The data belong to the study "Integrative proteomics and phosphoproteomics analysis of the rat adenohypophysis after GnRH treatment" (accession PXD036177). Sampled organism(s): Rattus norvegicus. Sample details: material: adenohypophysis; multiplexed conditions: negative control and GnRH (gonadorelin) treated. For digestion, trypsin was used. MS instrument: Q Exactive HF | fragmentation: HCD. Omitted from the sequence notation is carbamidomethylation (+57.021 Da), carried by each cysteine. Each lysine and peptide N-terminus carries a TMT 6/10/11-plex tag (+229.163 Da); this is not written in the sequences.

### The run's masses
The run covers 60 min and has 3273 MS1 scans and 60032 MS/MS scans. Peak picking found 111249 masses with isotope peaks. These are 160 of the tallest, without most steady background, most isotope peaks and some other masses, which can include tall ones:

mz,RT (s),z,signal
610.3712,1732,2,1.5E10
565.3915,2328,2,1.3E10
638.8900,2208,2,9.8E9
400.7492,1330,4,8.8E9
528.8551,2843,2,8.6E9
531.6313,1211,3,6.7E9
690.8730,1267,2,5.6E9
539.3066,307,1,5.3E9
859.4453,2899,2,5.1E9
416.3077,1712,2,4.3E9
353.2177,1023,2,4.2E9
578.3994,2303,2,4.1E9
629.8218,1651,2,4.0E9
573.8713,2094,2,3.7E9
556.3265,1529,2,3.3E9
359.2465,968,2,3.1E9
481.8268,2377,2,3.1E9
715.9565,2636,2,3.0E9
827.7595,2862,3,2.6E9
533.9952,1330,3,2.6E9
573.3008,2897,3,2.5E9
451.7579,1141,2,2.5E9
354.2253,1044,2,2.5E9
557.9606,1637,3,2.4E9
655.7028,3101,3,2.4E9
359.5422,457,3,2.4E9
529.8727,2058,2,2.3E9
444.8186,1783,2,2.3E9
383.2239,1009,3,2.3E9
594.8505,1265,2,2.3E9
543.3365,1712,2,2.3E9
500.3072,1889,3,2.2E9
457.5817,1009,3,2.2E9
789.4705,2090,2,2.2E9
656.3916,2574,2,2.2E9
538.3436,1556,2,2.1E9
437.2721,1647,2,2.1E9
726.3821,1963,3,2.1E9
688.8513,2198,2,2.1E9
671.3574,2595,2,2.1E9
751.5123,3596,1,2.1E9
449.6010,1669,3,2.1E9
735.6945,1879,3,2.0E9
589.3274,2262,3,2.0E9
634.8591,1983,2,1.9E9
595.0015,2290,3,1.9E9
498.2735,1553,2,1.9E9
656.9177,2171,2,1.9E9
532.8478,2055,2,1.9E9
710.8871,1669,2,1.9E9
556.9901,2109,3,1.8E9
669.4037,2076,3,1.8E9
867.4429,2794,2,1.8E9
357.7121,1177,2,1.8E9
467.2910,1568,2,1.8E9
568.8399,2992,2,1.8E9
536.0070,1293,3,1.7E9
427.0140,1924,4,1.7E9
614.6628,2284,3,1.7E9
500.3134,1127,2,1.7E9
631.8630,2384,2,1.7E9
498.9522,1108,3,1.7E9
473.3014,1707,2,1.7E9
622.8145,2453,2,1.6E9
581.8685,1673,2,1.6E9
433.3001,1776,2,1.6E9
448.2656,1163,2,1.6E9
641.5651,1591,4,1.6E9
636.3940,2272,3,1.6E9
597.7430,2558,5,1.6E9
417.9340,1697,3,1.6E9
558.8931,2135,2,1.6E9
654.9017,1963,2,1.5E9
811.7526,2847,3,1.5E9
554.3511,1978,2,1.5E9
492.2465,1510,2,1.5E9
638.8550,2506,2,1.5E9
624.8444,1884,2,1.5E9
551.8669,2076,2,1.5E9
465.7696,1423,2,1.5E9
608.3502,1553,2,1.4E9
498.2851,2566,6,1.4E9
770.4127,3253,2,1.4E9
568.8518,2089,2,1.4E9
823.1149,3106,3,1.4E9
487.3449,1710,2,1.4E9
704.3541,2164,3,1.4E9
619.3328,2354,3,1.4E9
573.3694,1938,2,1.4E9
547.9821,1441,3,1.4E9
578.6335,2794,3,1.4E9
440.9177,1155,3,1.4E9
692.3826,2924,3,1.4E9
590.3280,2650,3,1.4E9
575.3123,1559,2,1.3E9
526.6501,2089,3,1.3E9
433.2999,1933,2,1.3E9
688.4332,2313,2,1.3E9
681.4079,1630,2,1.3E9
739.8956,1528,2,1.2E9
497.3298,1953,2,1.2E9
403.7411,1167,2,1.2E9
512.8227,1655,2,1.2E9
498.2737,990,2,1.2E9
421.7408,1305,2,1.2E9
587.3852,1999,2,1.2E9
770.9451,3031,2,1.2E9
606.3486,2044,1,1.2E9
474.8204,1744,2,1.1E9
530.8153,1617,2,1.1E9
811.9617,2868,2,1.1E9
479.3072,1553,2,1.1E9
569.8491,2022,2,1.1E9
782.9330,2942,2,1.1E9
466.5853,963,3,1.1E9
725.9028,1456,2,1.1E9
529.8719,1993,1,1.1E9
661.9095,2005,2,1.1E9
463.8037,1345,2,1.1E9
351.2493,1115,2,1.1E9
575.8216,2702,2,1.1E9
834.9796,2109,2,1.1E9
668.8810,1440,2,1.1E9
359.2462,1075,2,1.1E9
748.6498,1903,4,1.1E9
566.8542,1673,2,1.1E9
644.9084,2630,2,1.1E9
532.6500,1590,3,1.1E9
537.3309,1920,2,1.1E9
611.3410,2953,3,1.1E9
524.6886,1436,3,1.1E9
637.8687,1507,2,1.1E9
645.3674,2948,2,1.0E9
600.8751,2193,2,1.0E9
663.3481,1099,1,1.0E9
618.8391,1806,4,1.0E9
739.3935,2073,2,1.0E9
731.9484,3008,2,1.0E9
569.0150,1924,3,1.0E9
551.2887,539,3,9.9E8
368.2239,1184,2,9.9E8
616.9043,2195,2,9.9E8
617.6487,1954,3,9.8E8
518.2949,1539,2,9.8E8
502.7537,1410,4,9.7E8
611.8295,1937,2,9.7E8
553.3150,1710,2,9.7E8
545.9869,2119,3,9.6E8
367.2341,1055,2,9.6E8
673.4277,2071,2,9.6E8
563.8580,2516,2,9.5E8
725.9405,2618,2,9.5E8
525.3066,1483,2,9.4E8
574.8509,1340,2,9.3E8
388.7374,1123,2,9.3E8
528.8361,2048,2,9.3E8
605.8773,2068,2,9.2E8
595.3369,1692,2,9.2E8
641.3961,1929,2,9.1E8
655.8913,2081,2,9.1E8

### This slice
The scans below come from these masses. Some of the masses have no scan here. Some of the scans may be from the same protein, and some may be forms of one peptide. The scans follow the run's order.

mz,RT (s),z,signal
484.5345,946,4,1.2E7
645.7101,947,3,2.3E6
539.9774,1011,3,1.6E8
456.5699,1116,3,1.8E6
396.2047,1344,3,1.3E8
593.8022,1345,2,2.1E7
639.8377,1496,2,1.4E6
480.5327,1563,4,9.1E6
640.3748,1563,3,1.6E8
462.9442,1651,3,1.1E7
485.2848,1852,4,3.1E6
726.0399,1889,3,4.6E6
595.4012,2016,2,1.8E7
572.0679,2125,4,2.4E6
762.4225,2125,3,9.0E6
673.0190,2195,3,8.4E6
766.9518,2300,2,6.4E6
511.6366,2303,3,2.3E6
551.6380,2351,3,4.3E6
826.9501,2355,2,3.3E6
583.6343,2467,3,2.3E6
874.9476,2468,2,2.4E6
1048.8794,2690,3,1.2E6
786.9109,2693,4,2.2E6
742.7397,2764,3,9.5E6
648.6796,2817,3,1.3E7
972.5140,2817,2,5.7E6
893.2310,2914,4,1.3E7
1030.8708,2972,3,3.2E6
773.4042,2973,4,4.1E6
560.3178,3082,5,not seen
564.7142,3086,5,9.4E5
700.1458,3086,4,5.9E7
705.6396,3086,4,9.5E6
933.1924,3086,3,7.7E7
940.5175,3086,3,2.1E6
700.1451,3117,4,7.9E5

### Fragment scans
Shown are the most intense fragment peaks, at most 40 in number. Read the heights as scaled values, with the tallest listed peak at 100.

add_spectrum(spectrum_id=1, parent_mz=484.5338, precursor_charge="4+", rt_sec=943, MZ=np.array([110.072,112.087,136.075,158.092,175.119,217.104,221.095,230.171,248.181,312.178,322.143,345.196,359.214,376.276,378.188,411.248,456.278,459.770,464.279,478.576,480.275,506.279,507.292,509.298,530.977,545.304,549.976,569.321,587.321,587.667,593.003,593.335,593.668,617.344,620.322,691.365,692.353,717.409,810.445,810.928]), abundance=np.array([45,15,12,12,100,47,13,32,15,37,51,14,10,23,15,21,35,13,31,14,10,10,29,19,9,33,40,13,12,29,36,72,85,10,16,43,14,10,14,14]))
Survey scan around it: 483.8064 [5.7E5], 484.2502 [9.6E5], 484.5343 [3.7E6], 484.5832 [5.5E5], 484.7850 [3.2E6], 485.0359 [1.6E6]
Possible sequences:
  DKTDKDEQIR [0.98]
Marked peaks:
ion	m/z
imm. R-NH3	112.09
y1-NH3	158.09
y1	175.12
cleaved tag	230.17
b1	345.20
b4++	459.77
b6+++	464.28
precursor-NH3++++	480.28
b7+++	507.29
y6++	509.30
y9+++	530.98
y4	545.30
b8+++	549.98
b9+++	587.67
y8++	617.34

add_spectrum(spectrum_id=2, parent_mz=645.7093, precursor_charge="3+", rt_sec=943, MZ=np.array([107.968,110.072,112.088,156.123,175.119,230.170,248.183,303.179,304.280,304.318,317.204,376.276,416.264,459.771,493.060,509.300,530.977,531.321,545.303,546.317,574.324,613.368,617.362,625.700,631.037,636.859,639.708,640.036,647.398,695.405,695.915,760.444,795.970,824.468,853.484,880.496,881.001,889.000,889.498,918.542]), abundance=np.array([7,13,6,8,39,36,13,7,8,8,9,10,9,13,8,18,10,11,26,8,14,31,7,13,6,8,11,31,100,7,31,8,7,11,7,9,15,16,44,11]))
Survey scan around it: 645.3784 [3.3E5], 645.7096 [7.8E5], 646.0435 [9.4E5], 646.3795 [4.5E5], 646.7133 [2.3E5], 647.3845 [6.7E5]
The same neutral mass as scan 1, at another charge and at about the same time. Recurring here: scan 1's b4++, y1, y4 and y6++.
Possible sequences:
  DKTDKDEQIR [0.99]
Marked peaks:
ion	m/z
imm. R-NH3	112.09
y1	175.12
cleaved tag	230.17
a1	317.20
y3	416.26
b4++	459.77
y6++	509.30
y4	545.30
precursor-H2O+++	639.71
precursor-NH3+++	640.04
b6++	695.92
b7++	760.44
y9++	795.97
b8++	824.47
b9++	881.00
b4	918.54

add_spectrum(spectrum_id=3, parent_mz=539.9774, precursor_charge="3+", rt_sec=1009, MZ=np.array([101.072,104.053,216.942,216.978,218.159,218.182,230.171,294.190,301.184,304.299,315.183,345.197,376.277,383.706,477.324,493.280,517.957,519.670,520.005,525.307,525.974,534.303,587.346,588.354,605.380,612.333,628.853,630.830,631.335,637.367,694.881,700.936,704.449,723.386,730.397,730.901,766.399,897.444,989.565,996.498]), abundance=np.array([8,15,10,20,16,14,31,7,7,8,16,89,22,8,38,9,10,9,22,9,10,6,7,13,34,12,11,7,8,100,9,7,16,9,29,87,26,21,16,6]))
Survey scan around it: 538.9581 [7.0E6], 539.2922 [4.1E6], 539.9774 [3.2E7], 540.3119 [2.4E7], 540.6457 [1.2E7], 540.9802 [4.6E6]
Possible sequences:
  DQRPGMVQTK [0.99]
Marked peaks:
ion	m/z
imm. Q	101.07
imm. M	104.05
cleaved tag	230.17
y3-H2O++	294.19
b3++	315.18
b1	345.20
y1	376.28
b5-NH3++	383.71
y2	477.32
precursor-NH3+++	534.30
y3-NH3	588.35
y3	605.38
b3-NH3	612.33
y9-NH3++	628.85
y9++	637.37
y4	704.45
b5-NH3	766.40
b6-NH3	897.44
y7	989.57

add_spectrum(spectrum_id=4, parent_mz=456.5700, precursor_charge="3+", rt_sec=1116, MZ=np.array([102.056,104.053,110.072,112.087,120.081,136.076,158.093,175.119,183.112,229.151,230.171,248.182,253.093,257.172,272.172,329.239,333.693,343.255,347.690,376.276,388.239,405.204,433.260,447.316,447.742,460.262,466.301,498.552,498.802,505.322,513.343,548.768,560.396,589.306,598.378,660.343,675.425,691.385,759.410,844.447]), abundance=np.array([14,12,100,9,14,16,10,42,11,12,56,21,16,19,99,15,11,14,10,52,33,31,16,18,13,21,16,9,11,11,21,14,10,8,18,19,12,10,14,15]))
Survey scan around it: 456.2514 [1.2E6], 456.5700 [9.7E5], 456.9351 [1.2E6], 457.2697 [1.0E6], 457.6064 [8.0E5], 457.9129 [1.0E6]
Possible sequences:
  ASPIMDHDPR [0.98]
Marked peaks:
ion	m/z
imm. M	104.05
imm. H	110.07
imm. R-NH3	112.09
y1-NH3	158.09
y1	175.12
cleaved tag	230.17
y2	272.17
b2	388.24
b8++	548.77
b4	598.38
b6	844.45

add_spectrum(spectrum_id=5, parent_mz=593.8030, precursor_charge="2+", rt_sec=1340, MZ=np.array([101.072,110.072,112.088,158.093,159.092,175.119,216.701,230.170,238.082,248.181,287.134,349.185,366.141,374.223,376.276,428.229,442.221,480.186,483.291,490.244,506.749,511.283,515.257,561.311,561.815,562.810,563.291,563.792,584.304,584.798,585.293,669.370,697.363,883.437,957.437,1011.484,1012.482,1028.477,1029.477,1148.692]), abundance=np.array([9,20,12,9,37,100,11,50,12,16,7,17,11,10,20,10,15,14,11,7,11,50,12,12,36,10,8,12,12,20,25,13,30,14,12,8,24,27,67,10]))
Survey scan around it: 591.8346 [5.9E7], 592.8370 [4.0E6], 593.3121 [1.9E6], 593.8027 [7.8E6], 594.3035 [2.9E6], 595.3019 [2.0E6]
Possible sequences:
  GSHWWER [0.95]
Marked peaks:
ion	m/z
imm. H	110.07
imm. R-NH3	112.09
y1-NH3	158.09
imm. W	159.09
y1	175.12
cleaved tag	230.17
y2-NH3	287.13
b4++	349.19
b2	374.22
b5++	442.22
a3	483.29
y3	490.24
b6++	506.75
b3	511.28
precursor-H2O++	584.80
precursor-NH3++	585.29
a4	669.37
b4	697.36
b5	883.44
b6	1012.48

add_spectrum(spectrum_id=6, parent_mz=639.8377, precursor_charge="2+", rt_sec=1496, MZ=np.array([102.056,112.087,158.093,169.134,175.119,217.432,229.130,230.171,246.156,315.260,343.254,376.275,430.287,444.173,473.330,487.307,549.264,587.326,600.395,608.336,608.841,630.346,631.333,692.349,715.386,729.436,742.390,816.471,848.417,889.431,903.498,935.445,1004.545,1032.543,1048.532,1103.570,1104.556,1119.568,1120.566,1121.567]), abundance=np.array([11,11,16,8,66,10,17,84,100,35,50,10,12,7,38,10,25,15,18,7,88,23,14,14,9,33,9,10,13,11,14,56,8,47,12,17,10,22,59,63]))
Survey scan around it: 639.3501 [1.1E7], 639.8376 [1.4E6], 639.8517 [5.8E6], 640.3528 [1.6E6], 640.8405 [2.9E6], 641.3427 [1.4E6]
Possible sequences:
  LEDQFQNR [0.95]
Marked peaks:
ion	m/z
imm. E	102.06
imm. R-NH3	112.09
y1-NH3	158.09
y1	175.12
cleaved tag	230.17
a1	315.26
b1	343.25
b3	587.33
y5	692.35
b4	715.39
b7	1104.56

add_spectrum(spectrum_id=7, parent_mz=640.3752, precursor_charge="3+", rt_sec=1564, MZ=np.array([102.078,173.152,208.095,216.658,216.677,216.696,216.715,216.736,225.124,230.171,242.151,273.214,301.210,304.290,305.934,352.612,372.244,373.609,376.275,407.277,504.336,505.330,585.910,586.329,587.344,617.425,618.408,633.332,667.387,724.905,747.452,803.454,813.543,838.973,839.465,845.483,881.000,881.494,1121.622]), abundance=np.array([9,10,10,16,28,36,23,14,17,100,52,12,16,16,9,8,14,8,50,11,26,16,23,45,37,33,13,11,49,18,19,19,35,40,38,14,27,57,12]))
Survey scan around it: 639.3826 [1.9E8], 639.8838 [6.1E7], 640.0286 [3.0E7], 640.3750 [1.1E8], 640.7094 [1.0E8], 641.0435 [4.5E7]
Possible sequences:
  AAVDNKDELEK [0.99]
Marked peaks:
ion	m/z
cleaved tag	230.17
a1	273.21
b1	301.21
b2	372.24
y1	376.28
b4	586.33
y3	618.41
y7++	667.39
y8++	724.91
y4	747.45

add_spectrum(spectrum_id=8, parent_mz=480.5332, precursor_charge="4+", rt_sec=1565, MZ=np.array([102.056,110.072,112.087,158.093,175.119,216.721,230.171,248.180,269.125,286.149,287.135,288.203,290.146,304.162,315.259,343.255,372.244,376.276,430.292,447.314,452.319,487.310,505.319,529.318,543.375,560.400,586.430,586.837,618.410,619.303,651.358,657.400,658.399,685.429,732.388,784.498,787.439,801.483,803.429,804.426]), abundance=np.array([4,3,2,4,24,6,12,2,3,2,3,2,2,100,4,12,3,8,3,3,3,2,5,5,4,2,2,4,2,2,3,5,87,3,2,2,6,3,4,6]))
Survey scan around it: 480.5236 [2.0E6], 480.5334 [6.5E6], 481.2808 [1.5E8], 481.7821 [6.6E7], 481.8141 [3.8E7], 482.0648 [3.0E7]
The same neutral mass as scan 7, in a different charge state and at about the same time. Shared peaks include scan 7's b2, y1 and y3.
Possible sequences:
  AAVDNKDELEK [0.90]
Marked peaks:
ion	m/z
imm. E	102.06
cleaved tag	230.17
b2	372.24
y1	376.28
y2-H2O	487.31
y2	505.32
b6++	529.32
b7++	586.84
y3	618.41
b8++	651.36

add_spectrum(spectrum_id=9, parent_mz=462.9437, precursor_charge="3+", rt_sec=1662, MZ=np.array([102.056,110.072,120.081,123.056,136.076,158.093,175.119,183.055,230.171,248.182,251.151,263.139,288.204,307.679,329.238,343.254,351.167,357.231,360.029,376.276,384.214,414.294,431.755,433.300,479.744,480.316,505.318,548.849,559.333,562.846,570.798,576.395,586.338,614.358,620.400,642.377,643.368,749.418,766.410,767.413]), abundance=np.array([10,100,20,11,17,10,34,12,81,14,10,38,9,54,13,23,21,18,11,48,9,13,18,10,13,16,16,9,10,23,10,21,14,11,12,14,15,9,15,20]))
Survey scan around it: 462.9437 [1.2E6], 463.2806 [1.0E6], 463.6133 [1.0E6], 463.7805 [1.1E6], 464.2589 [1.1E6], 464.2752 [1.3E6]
Possible sequences:
  TLDHAIMK [0.70]
Marked peaks:
ion	m/z
imm. H	110.07
cleaved tag	230.17
y1	376.28
b5++	384.21
b6-H2O++	431.76
b3	559.33
y3	620.40
b5-H2O	749.42
b5	767.41

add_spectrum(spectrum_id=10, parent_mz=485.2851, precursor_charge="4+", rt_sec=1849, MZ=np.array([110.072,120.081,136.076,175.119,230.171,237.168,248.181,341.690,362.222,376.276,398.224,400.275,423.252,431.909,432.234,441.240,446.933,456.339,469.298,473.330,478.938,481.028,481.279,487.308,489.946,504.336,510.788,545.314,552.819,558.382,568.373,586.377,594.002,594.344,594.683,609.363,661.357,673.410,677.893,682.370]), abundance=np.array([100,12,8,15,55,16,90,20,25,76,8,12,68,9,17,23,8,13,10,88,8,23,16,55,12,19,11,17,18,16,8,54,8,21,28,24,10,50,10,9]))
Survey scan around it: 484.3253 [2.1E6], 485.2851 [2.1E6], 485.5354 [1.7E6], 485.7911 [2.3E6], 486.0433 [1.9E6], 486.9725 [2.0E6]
Possible sequences: none found

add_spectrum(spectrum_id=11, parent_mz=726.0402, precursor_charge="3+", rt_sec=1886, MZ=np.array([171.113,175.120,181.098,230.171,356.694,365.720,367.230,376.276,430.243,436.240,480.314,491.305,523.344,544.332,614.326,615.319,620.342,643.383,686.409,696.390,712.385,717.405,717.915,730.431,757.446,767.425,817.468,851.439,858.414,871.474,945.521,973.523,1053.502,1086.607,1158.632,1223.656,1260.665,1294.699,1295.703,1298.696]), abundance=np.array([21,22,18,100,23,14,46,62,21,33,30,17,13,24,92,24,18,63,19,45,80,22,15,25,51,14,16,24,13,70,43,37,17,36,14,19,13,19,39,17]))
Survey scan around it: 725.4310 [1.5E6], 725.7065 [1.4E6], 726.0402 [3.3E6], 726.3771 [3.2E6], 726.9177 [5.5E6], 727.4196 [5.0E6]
Possible sequences:
  INSVSSQLSDGPM(ox)PSPSAR isolated at M+1 [0.75]
  INSVSSQLSDGP(ox)MPSPSAR isolated at M+1 [0.20]
The site of the modification is ambiguous.
Marked peaks under the best match:
ion	m/z
y1	175.12
cleaved tag	230.17
y4	430.24
b3	544.33
y6	614.33
b5	730.43
b6	817.47
y9-CH4SO	851.44
y8	858.41
b7	945.52
y11-CH4SO	1053.50
b10	1260.67

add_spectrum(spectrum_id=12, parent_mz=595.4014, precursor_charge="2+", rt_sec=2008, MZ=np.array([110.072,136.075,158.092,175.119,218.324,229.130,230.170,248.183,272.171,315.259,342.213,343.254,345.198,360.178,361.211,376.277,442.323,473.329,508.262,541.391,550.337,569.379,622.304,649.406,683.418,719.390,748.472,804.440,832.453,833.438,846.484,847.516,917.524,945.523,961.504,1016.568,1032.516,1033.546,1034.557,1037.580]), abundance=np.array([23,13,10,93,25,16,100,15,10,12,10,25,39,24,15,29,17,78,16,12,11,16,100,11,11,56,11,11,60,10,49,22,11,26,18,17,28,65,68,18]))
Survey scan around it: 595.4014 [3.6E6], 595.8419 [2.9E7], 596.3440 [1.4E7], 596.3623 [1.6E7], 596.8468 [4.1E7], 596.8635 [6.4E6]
Possible sequences:
  IVVVSSK [0.90]
Marked peaks:
ion	m/z
cleaved tag	230.17
a1	315.26
b1	343.25
y1	376.28
b2	442.32
b3	541.39
y3	550.34
y4	649.41
y5	748.47
Further peaks fit a co-eluting peptide: DYNPLLAR [z=2] - y1 175.12, b2 508.26, y5 569.38, b3 622.30, y6 683.42, y7 846.48, b6 945.52

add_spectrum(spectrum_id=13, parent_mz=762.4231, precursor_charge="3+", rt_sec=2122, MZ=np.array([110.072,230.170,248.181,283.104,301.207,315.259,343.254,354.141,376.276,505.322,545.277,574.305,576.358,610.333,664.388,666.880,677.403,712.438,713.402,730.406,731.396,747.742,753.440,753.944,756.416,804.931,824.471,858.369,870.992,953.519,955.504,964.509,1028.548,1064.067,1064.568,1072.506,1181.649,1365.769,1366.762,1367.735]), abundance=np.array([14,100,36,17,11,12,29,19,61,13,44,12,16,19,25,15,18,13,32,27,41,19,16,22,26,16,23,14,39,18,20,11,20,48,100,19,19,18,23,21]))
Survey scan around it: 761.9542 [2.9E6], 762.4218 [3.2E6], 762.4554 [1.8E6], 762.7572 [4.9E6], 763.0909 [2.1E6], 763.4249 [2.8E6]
Possible sequences:
  AEDTSEKLEFTAEK [0.99]
Marked peaks:
ion	m/z
cleaved tag	230.17
b1	301.21
y1	376.28
y2	505.32
b3	545.28
y3	576.36
b7++	610.33
b8++	666.88
y4	677.40
y8++	712.44
b9++	731.40
precursor-H2O+++	756.42
b10++	804.93
y5	824.47
y11++	870.99
y6	953.52
b13++	955.50

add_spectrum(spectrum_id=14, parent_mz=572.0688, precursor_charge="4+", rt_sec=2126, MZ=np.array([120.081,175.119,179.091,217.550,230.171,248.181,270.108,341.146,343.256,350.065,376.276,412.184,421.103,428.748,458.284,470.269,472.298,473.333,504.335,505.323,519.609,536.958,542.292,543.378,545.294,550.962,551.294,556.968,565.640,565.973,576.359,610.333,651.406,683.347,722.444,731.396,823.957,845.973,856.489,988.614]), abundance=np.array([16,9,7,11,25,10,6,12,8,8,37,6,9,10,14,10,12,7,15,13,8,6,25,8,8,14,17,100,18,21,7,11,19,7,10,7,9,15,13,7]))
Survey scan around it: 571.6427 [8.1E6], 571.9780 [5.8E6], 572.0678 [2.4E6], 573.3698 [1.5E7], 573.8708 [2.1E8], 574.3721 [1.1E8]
Same neutral mass as scan 13, in a different charge state and at about the same time. Shared peaks include that scan's b7++, b9++, y1, y2 and y3.
Possible sequences:
  AEDTSEKLEFTAEK [0.90]
Marked peaks:
ion	m/z
imm. F	120.08
cleaved tag	230.17
y1	376.28
y2	505.32
y3	576.36
b7++	610.33
b9++	731.40

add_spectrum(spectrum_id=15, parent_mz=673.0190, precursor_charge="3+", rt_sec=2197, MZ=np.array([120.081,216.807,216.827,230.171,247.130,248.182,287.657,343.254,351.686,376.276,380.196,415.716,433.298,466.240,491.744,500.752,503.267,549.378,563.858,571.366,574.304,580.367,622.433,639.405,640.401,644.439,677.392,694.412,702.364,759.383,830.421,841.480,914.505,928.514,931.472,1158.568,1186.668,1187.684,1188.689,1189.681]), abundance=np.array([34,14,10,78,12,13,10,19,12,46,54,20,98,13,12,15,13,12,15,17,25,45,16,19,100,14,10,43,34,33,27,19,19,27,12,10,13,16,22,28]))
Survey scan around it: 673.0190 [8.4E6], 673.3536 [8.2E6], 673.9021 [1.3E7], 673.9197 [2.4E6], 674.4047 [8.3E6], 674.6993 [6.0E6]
Possible sequences:
  SDAAQGATSASFNFGK [0.99]
Marked peaks:
ion	m/z
imm. F	120.08
cleaved tag	230.17
y1	376.28
y2	433.30
b3	503.27
b4	574.30
y3	580.37
y4-NH3	677.39
y4	694.41
b5	702.36
b6	759.38
b7	830.42
y5	841.48
y6	928.51
b8	931.47
b11-H2O	1158.57

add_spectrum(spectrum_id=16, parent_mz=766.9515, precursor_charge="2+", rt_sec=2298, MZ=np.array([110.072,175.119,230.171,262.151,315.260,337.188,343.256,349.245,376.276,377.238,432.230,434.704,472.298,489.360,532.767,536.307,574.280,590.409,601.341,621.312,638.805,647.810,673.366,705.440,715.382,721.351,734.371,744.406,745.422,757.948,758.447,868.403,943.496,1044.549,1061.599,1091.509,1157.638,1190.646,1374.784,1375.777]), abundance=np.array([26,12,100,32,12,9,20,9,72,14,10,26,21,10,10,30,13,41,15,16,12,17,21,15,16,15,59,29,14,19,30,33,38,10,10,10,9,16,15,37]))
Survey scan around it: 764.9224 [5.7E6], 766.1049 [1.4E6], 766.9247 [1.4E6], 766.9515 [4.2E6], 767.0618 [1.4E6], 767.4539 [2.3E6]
Possible sequences:
  LEENIDTIK [0.99]
Marked peaks:
ion	m/z
cleaved tag	230.17
a1	315.26
b1	343.26
y1	376.28
b2	472.30
y2	489.36
y3	590.41
b3	601.34
y4	705.44
b4	715.38
precursor-H2O++	757.95
precursor-NH3++	758.45
b6	943.50
b7	1044.55
y7	1061.60
b8	1157.64
y8	1190.65

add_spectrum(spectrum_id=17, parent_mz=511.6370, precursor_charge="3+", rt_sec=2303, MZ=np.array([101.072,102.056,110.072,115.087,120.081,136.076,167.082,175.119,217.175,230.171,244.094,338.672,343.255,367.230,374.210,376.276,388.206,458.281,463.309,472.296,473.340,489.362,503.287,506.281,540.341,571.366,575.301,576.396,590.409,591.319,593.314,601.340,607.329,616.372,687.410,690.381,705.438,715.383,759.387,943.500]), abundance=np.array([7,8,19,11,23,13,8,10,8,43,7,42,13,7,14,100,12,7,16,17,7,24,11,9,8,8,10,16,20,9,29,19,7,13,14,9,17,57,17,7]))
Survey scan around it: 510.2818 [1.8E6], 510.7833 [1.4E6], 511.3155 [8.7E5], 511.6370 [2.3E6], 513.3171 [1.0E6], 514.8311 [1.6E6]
Same neutral mass as scan 16, in a different charge state and at about the same time. The peaks in common include scan 16's b2, b3, b4, b6, y1, y2, y3 and y4.
Possible sequences:
  LEENIDTIK [0.99]
Marked peaks:
ion	m/z
imm. E	102.06
cleaved tag	230.17
int. EN	244.09
b1	343.26
y1	376.28
b2	472.30
y2	489.36
y3	590.41
b3	601.34
y4	705.44
b4	715.38
b6	943.50

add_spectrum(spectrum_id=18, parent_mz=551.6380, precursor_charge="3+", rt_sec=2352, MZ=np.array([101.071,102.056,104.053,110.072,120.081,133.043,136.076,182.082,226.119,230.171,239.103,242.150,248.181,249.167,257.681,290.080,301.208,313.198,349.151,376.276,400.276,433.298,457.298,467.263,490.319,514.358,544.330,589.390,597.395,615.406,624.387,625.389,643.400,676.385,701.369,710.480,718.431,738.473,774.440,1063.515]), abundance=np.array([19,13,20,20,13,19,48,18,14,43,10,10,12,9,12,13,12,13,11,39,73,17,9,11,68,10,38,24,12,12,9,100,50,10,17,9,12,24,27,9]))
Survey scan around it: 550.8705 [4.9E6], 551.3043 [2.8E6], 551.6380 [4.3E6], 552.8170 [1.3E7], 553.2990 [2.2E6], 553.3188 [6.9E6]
Possible sequences:
  INSVMCEVNK isolated at M+1 [0.90]
Marked peaks:
ion	m/z
imm. E	102.06
imm. M	104.05
imm. C(cam)	133.04
cleaved tag	230.17
int. CE	290.08
y1	376.28
b2	457.30
y2	490.32
b3	544.33
y3	589.39
a4	615.41
b4-H2O	625.39
b4	643.40
y4	718.43
b5	774.44
b7	1063.52

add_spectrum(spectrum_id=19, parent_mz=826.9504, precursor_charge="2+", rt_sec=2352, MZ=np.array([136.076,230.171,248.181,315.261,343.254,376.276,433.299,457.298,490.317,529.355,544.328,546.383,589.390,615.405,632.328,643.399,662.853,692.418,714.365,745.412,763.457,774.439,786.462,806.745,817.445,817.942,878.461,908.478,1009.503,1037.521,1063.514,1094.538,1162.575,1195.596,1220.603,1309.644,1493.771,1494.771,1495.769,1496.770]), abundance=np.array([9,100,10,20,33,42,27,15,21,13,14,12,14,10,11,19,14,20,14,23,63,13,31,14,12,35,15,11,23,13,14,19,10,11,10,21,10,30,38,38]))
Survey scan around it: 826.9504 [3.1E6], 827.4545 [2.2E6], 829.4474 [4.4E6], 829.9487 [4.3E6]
Possible sequences:
  INSVMCEVNK isolated at M+1 [0.90]
Marked peaks:
ion	m/z
cleaved tag	230.17
a1	315.26
b1	343.25
y1	376.28
b2	457.30
y2	490.32
b3	544.33
y3	589.39
a4	615.41
b4	643.40
b5	774.44
precursor-H2O++	817.45
precursor-NH3++	817.94
y5	878.46
y6	1009.50
b7	1063.51
b8	1162.58
y8	1195.60
y9	1309.64

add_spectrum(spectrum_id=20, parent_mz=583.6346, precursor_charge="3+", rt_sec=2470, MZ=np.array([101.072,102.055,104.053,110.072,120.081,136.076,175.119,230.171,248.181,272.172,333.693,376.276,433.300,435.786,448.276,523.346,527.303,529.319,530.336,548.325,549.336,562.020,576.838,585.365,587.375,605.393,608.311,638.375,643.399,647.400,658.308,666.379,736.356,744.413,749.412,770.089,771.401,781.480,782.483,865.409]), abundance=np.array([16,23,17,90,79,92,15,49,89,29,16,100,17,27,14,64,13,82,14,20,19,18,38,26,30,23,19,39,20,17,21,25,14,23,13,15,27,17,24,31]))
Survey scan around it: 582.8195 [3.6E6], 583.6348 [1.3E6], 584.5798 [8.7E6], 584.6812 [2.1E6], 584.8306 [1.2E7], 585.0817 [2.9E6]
Possible sequences:
  AFCQELLQEEPR [0.99]
Marked peaks:
ion	m/z
imm. Q	101.07
imm. E	102.06
imm. F	120.08
y1	175.12
cleaved tag	230.17
y2	272.17
b2	448.28
b3	608.31
y6	771.40
b5	865.41

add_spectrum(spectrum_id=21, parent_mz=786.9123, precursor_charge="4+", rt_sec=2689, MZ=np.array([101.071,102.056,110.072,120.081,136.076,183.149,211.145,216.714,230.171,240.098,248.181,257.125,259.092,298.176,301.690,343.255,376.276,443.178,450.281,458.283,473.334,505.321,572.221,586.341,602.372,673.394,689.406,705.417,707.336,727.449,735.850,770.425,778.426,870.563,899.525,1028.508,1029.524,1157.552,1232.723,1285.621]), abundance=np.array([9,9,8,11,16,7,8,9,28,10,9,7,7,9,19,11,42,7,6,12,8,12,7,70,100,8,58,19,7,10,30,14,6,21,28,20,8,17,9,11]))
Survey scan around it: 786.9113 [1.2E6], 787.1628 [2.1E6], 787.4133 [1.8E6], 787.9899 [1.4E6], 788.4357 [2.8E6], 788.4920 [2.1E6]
Possible sequences:
  EVQPSEEEQQGYILTGNNPLSPEK [0.90]
Marked peaks:
ion	m/z
imm. Q	101.07
imm. E	102.06
imm. Y	136.08
int. PL-CO	183.15
int. PL	211.15
cleaved tag	230.17
int. QQ	257.13
int. EE	259.09
int. PLS	298.18
y3++	301.69
y1	376.28
int. PSEE	443.18
y6++	450.28
b2	458.28
y2	505.32
int. PSEEE	572.22
b3	586.34
y3	602.37
y4	689.41
b5	770.43
b7	1028.51
b8	1157.55
b9	1285.62

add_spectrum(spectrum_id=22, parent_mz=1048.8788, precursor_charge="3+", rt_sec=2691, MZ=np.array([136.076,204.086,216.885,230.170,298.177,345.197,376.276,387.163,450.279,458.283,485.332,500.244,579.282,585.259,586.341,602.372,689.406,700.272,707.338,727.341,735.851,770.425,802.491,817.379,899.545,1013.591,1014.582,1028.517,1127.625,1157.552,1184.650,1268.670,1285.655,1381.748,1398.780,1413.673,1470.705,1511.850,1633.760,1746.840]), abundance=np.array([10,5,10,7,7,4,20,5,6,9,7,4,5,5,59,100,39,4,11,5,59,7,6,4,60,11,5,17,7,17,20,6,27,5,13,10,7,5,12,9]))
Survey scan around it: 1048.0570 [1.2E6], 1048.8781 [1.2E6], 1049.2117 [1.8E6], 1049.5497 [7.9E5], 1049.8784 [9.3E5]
Same neutral mass as scan 21, in a different charge state and at about the same time. Recurring here: scan 21's b3, b5, b7, b8, y1, y3, y4 and y6++.
Possible sequences:
  EVQPSEEEQQGYILTGNNPLSPEK [0.99]
Marked peaks:
ion	m/z
imm. Y	136.08
cleaved tag	230.17
int. PLS	298.18
y1	376.28
int. TGNN	387.16
y6++	450.28
b2	458.28
b3	586.34
y3	602.37
y4	689.41
b5	770.43
y5	802.49
y6	899.55
y7	1013.59
b7	1028.52
y8	1127.63
b8	1157.55
y9	1184.65
y10-NH3	1268.67
y11-NH3	1381.75
y11	1398.78
b10	1413.67
b11	1470.71
y12	1511.85
b12	1633.76
b13	1746.84

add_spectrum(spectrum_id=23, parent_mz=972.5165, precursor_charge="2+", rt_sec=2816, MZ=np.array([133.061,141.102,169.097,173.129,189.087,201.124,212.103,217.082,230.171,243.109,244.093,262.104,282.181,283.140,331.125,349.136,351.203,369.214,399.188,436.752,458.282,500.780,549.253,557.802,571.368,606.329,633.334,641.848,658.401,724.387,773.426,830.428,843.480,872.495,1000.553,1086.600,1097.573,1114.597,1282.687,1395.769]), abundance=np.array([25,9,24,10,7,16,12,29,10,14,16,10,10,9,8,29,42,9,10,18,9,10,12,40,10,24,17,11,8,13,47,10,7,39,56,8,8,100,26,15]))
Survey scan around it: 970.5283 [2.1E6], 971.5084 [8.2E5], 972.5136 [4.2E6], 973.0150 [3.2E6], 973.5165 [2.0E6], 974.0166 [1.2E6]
Possible sequences:
  VELSDVQNPAISISEN [0.99]
Marked peaks:
ion	m/z
y1	133.06
int. PA-CO	141.10
int. PA	169.10
int. LS-CO	173.13
int. SE-CO	189.09
int. LS	201.12
int. NP	212.10
int. SE	217.08
cleaved tag	230.17
int. QN	243.11
y2-H2O	244.09
y2	262.10
int. PAI	282.18
int. NPA	283.14
y3-H2O	331.13
y3	349.14
int. PAIS	369.21
b2	458.28
y5	549.25
b3	571.37
b4	658.40
b5	773.43
y8	830.43
b6	872.50
b7	1000.55
a8	1086.60
b8-NH3	1097.57
b8	1114.60
b10	1282.69
b11	1395.77

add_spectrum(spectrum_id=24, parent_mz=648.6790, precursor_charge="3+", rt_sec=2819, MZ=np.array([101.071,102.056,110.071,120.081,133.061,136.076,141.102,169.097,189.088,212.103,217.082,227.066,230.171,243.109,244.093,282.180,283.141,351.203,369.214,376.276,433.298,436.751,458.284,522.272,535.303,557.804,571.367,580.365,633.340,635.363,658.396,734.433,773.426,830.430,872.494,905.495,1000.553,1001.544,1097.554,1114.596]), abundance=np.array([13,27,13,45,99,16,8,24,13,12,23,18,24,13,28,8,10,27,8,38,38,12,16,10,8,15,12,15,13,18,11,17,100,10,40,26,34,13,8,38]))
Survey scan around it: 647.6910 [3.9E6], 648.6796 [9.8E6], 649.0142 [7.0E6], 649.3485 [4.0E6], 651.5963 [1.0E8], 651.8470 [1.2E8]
The same neutral mass as scan 23, in a different charge state and at about the same time. The peaks in common include that scan's b3, b4, b5, b6, b7, b8, y1 and y8.
Possible sequences:
  VELSDVQNPAISISEN [0.99]
Marked peaks:
ion	m/z
imm. Q	101.07
imm. E	102.06
y1	133.06
int. PA-CO	141.10
int. PA	169.10
int. SE-CO	189.09
int. NP	212.10
int. SE	217.08
cleaved tag	230.17
int. QN	243.11
y2-H2O	244.09
int. PAI	282.18
int. NPA	283.14
int. PAIS	369.21
b2	458.28
b3	571.37
b4	658.40
b5	773.43
y8	830.43
b6	872.49
b7	1000.55
b8	1114.60

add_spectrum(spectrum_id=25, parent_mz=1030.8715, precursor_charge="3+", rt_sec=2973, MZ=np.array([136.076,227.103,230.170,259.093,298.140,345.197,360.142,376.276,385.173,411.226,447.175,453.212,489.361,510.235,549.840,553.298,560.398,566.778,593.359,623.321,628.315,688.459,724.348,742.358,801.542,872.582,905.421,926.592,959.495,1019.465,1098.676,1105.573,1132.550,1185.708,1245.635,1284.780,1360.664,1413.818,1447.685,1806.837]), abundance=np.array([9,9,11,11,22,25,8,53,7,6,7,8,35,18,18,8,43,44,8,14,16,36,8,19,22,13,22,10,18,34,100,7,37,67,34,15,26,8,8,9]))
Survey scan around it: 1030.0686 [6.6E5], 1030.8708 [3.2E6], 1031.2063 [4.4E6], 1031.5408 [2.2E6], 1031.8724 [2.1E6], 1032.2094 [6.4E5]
Possible sequences:
  DPGENYNLLDSTEEVSPEALQALK [0.99]
Marked peaks:
ion	m/z
imm. Y	136.08
int. PE	227.10
cleaved tag	230.17
int. EE	259.09
int. PEA	298.14
b1	345.20
int. TEE	360.14
y1	376.28
int. SPEA	385.17
int. PEAL	411.23
int. STEE	447.18
y2	489.36
y8++	549.84
y3	560.40
y9++	593.36
b4	628.32
y4	688.46
b5-H2O	724.35
b5	742.36
y5	801.54
y6	872.58
b6	905.42
b7	1019.47
y8	1098.68
b8	1132.55
y9	1185.71
b9	1245.64
y10	1284.78
b10	1360.66
y11	1413.82
b11	1447.69
b14	1806.84

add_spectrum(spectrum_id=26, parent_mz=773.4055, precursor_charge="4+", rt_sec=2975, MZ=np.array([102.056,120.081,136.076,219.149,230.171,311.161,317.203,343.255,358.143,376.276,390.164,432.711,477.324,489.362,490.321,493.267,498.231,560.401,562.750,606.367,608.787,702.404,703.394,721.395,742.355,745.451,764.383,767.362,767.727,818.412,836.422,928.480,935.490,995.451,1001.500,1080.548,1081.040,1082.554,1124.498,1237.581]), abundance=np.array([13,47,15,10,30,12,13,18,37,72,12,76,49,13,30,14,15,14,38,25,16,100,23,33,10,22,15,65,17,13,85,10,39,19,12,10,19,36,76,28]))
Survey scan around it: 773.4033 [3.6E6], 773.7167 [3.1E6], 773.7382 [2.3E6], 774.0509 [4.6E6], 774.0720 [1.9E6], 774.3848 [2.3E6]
Same neutral mass as scan 25, at another charge and at about the same time. Shared peaks include that scan's b5, y1, y2 and y3.
Possible sequences:
  DPGENYNLLDSTEEVSPEALQALK [0.60]
Marked peaks:
ion	m/z
imm. E	102.06
imm. Y	136.08
cleaved tag	230.17
a1	317.20
y1	376.28
y2	489.36
y3	560.40
b5	742.36
Further peaks fit a co-eluting peptide: FM(ox)QDPMEIFVDDETK [z=3] - y2 477.32, y3 606.37, y4 721.40, b4 767.36, y5 836.42, y6 935.49, b6 995.45, y7 1082.55, b7 1124.50, b8 1237.58

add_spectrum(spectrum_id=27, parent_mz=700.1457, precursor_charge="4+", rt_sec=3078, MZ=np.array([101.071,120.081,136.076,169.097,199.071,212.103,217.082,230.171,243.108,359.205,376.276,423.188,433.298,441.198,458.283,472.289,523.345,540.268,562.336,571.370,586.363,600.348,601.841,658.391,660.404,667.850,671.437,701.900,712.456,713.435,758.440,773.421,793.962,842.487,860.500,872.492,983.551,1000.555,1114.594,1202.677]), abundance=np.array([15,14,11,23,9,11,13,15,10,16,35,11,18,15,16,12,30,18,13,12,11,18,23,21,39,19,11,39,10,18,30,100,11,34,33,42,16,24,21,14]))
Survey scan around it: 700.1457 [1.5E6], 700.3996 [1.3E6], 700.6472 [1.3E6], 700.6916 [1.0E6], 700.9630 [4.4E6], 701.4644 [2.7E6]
Compared with scan 23, this peptide measures about 853.54 Da heavier. Recurring here: that scan's b2, b3, b4, b5, b6, b7 and b8. Moved by the same mass: that scan's y3 to 1202.68 (y8 here).
Possible sequences:
  VELSDVQNPAISISENVLHFK [0.99]
Marked peaks:
ion	m/z
imm. Q	101.07
imm. F	120.08
int. PA	169.10
int. SE-H2O	199.07
int. NP	212.10
int. SE	217.08
cleaved tag	230.17
int. QN	243.11
y1	376.28
b2	458.28
y2	523.35
b3	571.37
y8++	601.84
b4	658.39
y3	660.40
y10++	701.90
y11++	758.44
b5	773.42
y12++	793.96
y13++	842.49
b6	872.49
b7	1000.56
b8	1114.59
y8	1202.68

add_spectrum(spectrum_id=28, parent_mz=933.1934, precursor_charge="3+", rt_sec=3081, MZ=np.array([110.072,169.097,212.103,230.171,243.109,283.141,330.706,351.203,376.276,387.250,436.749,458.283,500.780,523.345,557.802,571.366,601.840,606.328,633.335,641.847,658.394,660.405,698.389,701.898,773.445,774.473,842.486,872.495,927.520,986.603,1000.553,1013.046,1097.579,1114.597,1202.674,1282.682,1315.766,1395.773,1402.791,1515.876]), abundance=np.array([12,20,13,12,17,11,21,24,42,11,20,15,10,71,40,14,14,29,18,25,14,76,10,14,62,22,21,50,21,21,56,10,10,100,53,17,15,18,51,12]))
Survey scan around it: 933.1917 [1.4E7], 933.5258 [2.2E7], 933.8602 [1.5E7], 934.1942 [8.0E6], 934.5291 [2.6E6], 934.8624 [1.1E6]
The same neutral mass as scan 27, in a different charge state and at about the same time. Shared peaks include scan 27's b8, y1, y2, y3, y8, y8++, y10++ and y13++.
Possible sequences:
  VELSDVQNPAISISENVLHFK [0.99]
Marked peaks:
ion	m/z
imm. H	110.07
int. PA	169.10
int. NP	212.10
cleaved tag	230.17
int. QN	243.11
int. NPA	283.14
y3++	330.71
y1	376.28
y4++	387.25
b2	458.28
y2	523.35
b3	571.37
y8++	601.84
b4	658.39
y3	660.41
y10++	701.90
y13++	842.49
b6	872.50
precursor-NH3+++	927.52
y6	986.60
b7	1000.55
b8-NH3	1097.58
b8	1114.60
y8	1202.67
b10	1282.68
y9	1315.77
b11	1395.77
y10	1402.79
y11	1515.88

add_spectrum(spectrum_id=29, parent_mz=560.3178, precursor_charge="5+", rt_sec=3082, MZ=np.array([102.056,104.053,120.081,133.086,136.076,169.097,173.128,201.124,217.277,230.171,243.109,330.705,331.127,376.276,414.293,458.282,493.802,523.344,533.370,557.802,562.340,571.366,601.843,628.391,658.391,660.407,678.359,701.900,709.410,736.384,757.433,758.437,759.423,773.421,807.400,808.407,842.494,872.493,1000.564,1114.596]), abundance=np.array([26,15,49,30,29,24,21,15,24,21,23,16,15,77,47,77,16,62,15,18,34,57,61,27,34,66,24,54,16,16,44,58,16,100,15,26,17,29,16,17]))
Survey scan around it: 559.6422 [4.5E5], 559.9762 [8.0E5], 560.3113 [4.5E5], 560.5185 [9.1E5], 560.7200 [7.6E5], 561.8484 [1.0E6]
The same neutral mass as scan 27, in a different charge state and at about the same time. Shared peaks include that scan's b8, y1, y2, y3, y8++, y10++, y11++ and y13++.
Possible sequences:
  VELSDVQNPAISISENVLHFK [0.99]
Marked peaks:
ion	m/z
imm. E	102.06
imm. F	120.08
int. PA	169.10
int. LS-CO	173.13
int. LS	201.12
cleaved tag	230.17
int. QN	243.11
y3++	330.71
int. SEN	331.13
y1	376.28
b2	458.28
y6++	493.80
y2	523.34
b3	571.37
y8++	601.84
b4	658.39
y3	660.41
y10++	701.90
y11++	758.44
b5	773.42
y13++	842.49
b6	872.49
b7	1000.56
b8	1114.60

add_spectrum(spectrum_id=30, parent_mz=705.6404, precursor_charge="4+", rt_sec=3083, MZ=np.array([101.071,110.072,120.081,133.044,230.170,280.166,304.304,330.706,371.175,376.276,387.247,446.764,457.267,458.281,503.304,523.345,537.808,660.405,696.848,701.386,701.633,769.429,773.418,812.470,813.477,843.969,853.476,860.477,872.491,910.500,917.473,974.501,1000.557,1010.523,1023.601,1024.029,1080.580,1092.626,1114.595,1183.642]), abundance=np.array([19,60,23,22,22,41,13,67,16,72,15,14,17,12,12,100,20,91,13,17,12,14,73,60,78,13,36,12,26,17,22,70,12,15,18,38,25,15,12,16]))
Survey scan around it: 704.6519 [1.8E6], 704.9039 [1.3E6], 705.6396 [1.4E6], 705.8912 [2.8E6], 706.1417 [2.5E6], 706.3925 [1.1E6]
Relative to scan 28, the neutral mass is about 21.97 Da heavier. Recurring here: scan 28's b6, b7, b8, y1, y2, y3, y3++ and y4++. Moved by the same mass, divided by the ion's charge: that scan's y13++ to 853.48.
Possible sequences:
  VELSDVQNPAISISENVLHFK with a sodium ion in place of a proton (+21.982 Da) (unlocalised) [0.90]
Marked peaks:
ion	m/z
imm. Q	101.07
imm. H	110.07
imm. F	120.08
cleaved tag	230.17
y3++	330.71
y1	376.28
y4++	387.25
b2	458.28
y2	523.35
y3	660.41
precursor-NH3++++	701.39
precursor-NH3++++ isotope	701.63
y11++	769.43
b5	773.42
y13++	853.48
b6	872.49
y14++	910.50
b7	1000.56
b8	1114.60

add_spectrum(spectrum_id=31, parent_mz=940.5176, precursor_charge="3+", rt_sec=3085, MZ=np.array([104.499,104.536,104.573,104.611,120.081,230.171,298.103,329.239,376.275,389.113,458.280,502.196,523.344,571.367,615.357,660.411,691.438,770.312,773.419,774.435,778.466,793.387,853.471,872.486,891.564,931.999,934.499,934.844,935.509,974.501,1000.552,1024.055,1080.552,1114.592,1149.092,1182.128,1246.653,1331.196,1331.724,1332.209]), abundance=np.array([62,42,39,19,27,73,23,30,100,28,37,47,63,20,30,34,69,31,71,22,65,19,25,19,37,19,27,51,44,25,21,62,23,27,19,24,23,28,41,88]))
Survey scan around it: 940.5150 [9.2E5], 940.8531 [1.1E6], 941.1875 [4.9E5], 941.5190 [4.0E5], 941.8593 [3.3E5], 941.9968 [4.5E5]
The same neutral mass as scan 30, at another charge and at about the same time. The peaks in common include that scan's b5, b6, b7, b8, y1, y2, y3 and y13++.
Possible sequences:
  VELSDVQNPAISISENVLHFK plus a sodium ion in place of a proton (+21.982 Da), site not determined [0.90]
Marked peaks:
ion	m/z
imm. F	120.08
cleaved tag	230.17
b1	329.24
y1	376.28
b2	458.28
y2	523.34
b3	571.37
y3	660.41
b5	773.42
y13++	853.47
b6	872.49
precursor-H2O+++	934.50
precursor-NH3+++	934.84
b7	1000.55
y16++	1024.06
b8	1114.59
b19++	1149.09

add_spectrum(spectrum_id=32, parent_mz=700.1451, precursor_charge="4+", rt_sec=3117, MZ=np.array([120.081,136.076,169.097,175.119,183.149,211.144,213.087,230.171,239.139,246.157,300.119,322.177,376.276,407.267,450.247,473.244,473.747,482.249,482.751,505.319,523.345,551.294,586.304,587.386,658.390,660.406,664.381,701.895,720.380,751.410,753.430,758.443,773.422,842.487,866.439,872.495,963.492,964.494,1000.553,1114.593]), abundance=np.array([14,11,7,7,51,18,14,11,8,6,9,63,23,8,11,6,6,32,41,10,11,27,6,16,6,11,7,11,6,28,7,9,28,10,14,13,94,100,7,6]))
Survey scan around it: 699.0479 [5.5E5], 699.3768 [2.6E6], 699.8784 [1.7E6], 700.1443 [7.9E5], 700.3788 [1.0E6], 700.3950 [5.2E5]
Same neutral mass as scan 29, at another charge. The peaks in common include scan 29's b7, b8, y1, y2, y3, y10++, y11++ and y13++.
Possible sequences:
  VELSDVQNPAISISENVLHFK [0.99]
Marked peaks:
ion	m/z
imm. F	120.08
cleaved tag	230.17
y1	376.28
y2	523.35
b4	658.39
y3	660.41
y10++	701.90
y11++	758.44
b5	773.42
y13++	842.49
b6	872.50
b7	1000.55
b8	1114.59

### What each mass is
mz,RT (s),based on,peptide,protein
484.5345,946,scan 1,DKTDKDEQIR,Rad50
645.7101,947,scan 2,DKTDKDEQIR,Rad50
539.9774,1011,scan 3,DQRPGMVQTK,Ptprn2
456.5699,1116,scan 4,ASPIMDHDPR,Ptprn2
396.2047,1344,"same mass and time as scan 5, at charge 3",GSHWWER,Hacd3
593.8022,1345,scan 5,GSHWWER,Hacd3
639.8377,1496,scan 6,LEDQFQNR,Ptprn2
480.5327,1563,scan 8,AAVDNKDELEK,Ptprn2
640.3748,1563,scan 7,AAVDNKDELEK,Ptprn2
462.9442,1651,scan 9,TLDHAIMK (uncertain),"Rad50, if the peptide is right"
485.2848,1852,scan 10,unlabelled,-
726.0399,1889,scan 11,INSVSSQLSDGPM(ox)PSPSAR isolated at M+1 (site uncertain),Ptprn2
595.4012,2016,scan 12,IVVVSSK,Rdh14
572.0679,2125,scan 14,AEDTSEKLEFTAEK,Nup50
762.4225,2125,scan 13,AEDTSEKLEFTAEK,Nup50
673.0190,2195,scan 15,SDAAQGATSASFNFGK,Nup50
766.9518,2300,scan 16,LEENIDTIK,Rad50
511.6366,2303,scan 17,LEENIDTIK,Rad50
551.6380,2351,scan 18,INSVMCEVNK isolated at M+1,-
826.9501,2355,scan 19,INSVMCEVNK isolated at M+1,-
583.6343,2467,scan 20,AFCQELLQEEPR,Rdh14
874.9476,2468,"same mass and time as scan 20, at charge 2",AFCQELLQEEPR,Rdh14
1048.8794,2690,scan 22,EVQPSEEEQQGYILTGNNPLSPEK,Ptprn2
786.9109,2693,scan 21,EVQPSEEEQQGYILTGNNPLSPEK,Ptprn2
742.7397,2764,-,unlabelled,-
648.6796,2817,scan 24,VELSDVQNPAISISEN,Hacd3
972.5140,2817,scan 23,VELSDVQNPAISISEN,Hacd3
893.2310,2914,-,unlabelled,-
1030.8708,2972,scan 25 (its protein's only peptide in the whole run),DPGENYNLLDSTEEVSPEALQALK,Arsa (rests on one peptide)
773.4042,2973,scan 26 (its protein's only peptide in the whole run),DPGENYNLLDSTEEVSPEALQALK (uncertain),"Arsa, if the peptide is right (rests on one peptide)"
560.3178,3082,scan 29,VELSDVQNPAISISENVLHFK,Hacd3
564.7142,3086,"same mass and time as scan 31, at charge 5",VELSDVQNPAISISENVLHFK with a sodium ion in place of a proton (+21.982 Da) (unlocalised),Hacd3
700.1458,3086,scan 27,VELSDVQNPAISISENVLHFK,Hacd3
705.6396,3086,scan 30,"VELSDVQNPAISISENVLHFK, carrying a sodium ion in place of a proton (+21.982 Da) at an undetermined site",Hacd3
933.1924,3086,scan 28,VELSDVQNPAISISENVLHFK,Hacd3
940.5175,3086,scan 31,VELSDVQNPAISISENVLHFK + a sodium ion in place of a proton (+21.982 Da) (site open),Hacd3
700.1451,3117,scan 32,VELSDVQNPAISISENVLHFK,Hacd3

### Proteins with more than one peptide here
- Scans 1, 2, 16 and 17: 2 peptides of DNA repair protein RAD50 (Rad50, Q9JIL8). These scans cover residues 544-553 and 1060-1068 of its 1312 residues. Scan 9 may belong here too.
- Scans 3, 4, 6, 7, 8, 11, 21 and 22: 6 peptides of Receptor-type tyrosine-protein phosphatase N2 (Ptprn2, Q63475). These scans cover residues 458-465, 491-514, 562-572, 679-697, 792-801 and 972-981 of its 1004 residues.
- Scans 5, 23, 24, 27, 28, 29, 30, 31 and 32: 3 peptides of Very-long-chain (3R)-3-hydroxyacyl-CoA dehydratase (Hacd3, A6J5D7). These scans cover residues 23-43 and 86-92 of its 362 residues.
- Scans 12 and 20: 2 peptides of Retinol dehydrogenase 14 (Rdh14, A6HAN7). These scans cover residues 122-133 and 185-191 of its 334 residues.
- Scans 13, 14 and 15: 2 peptides of Nuclear pore complex protein Nup50 (Nup50, O08587). These scans cover residues 244-257 and 259-274 of its 467 residues.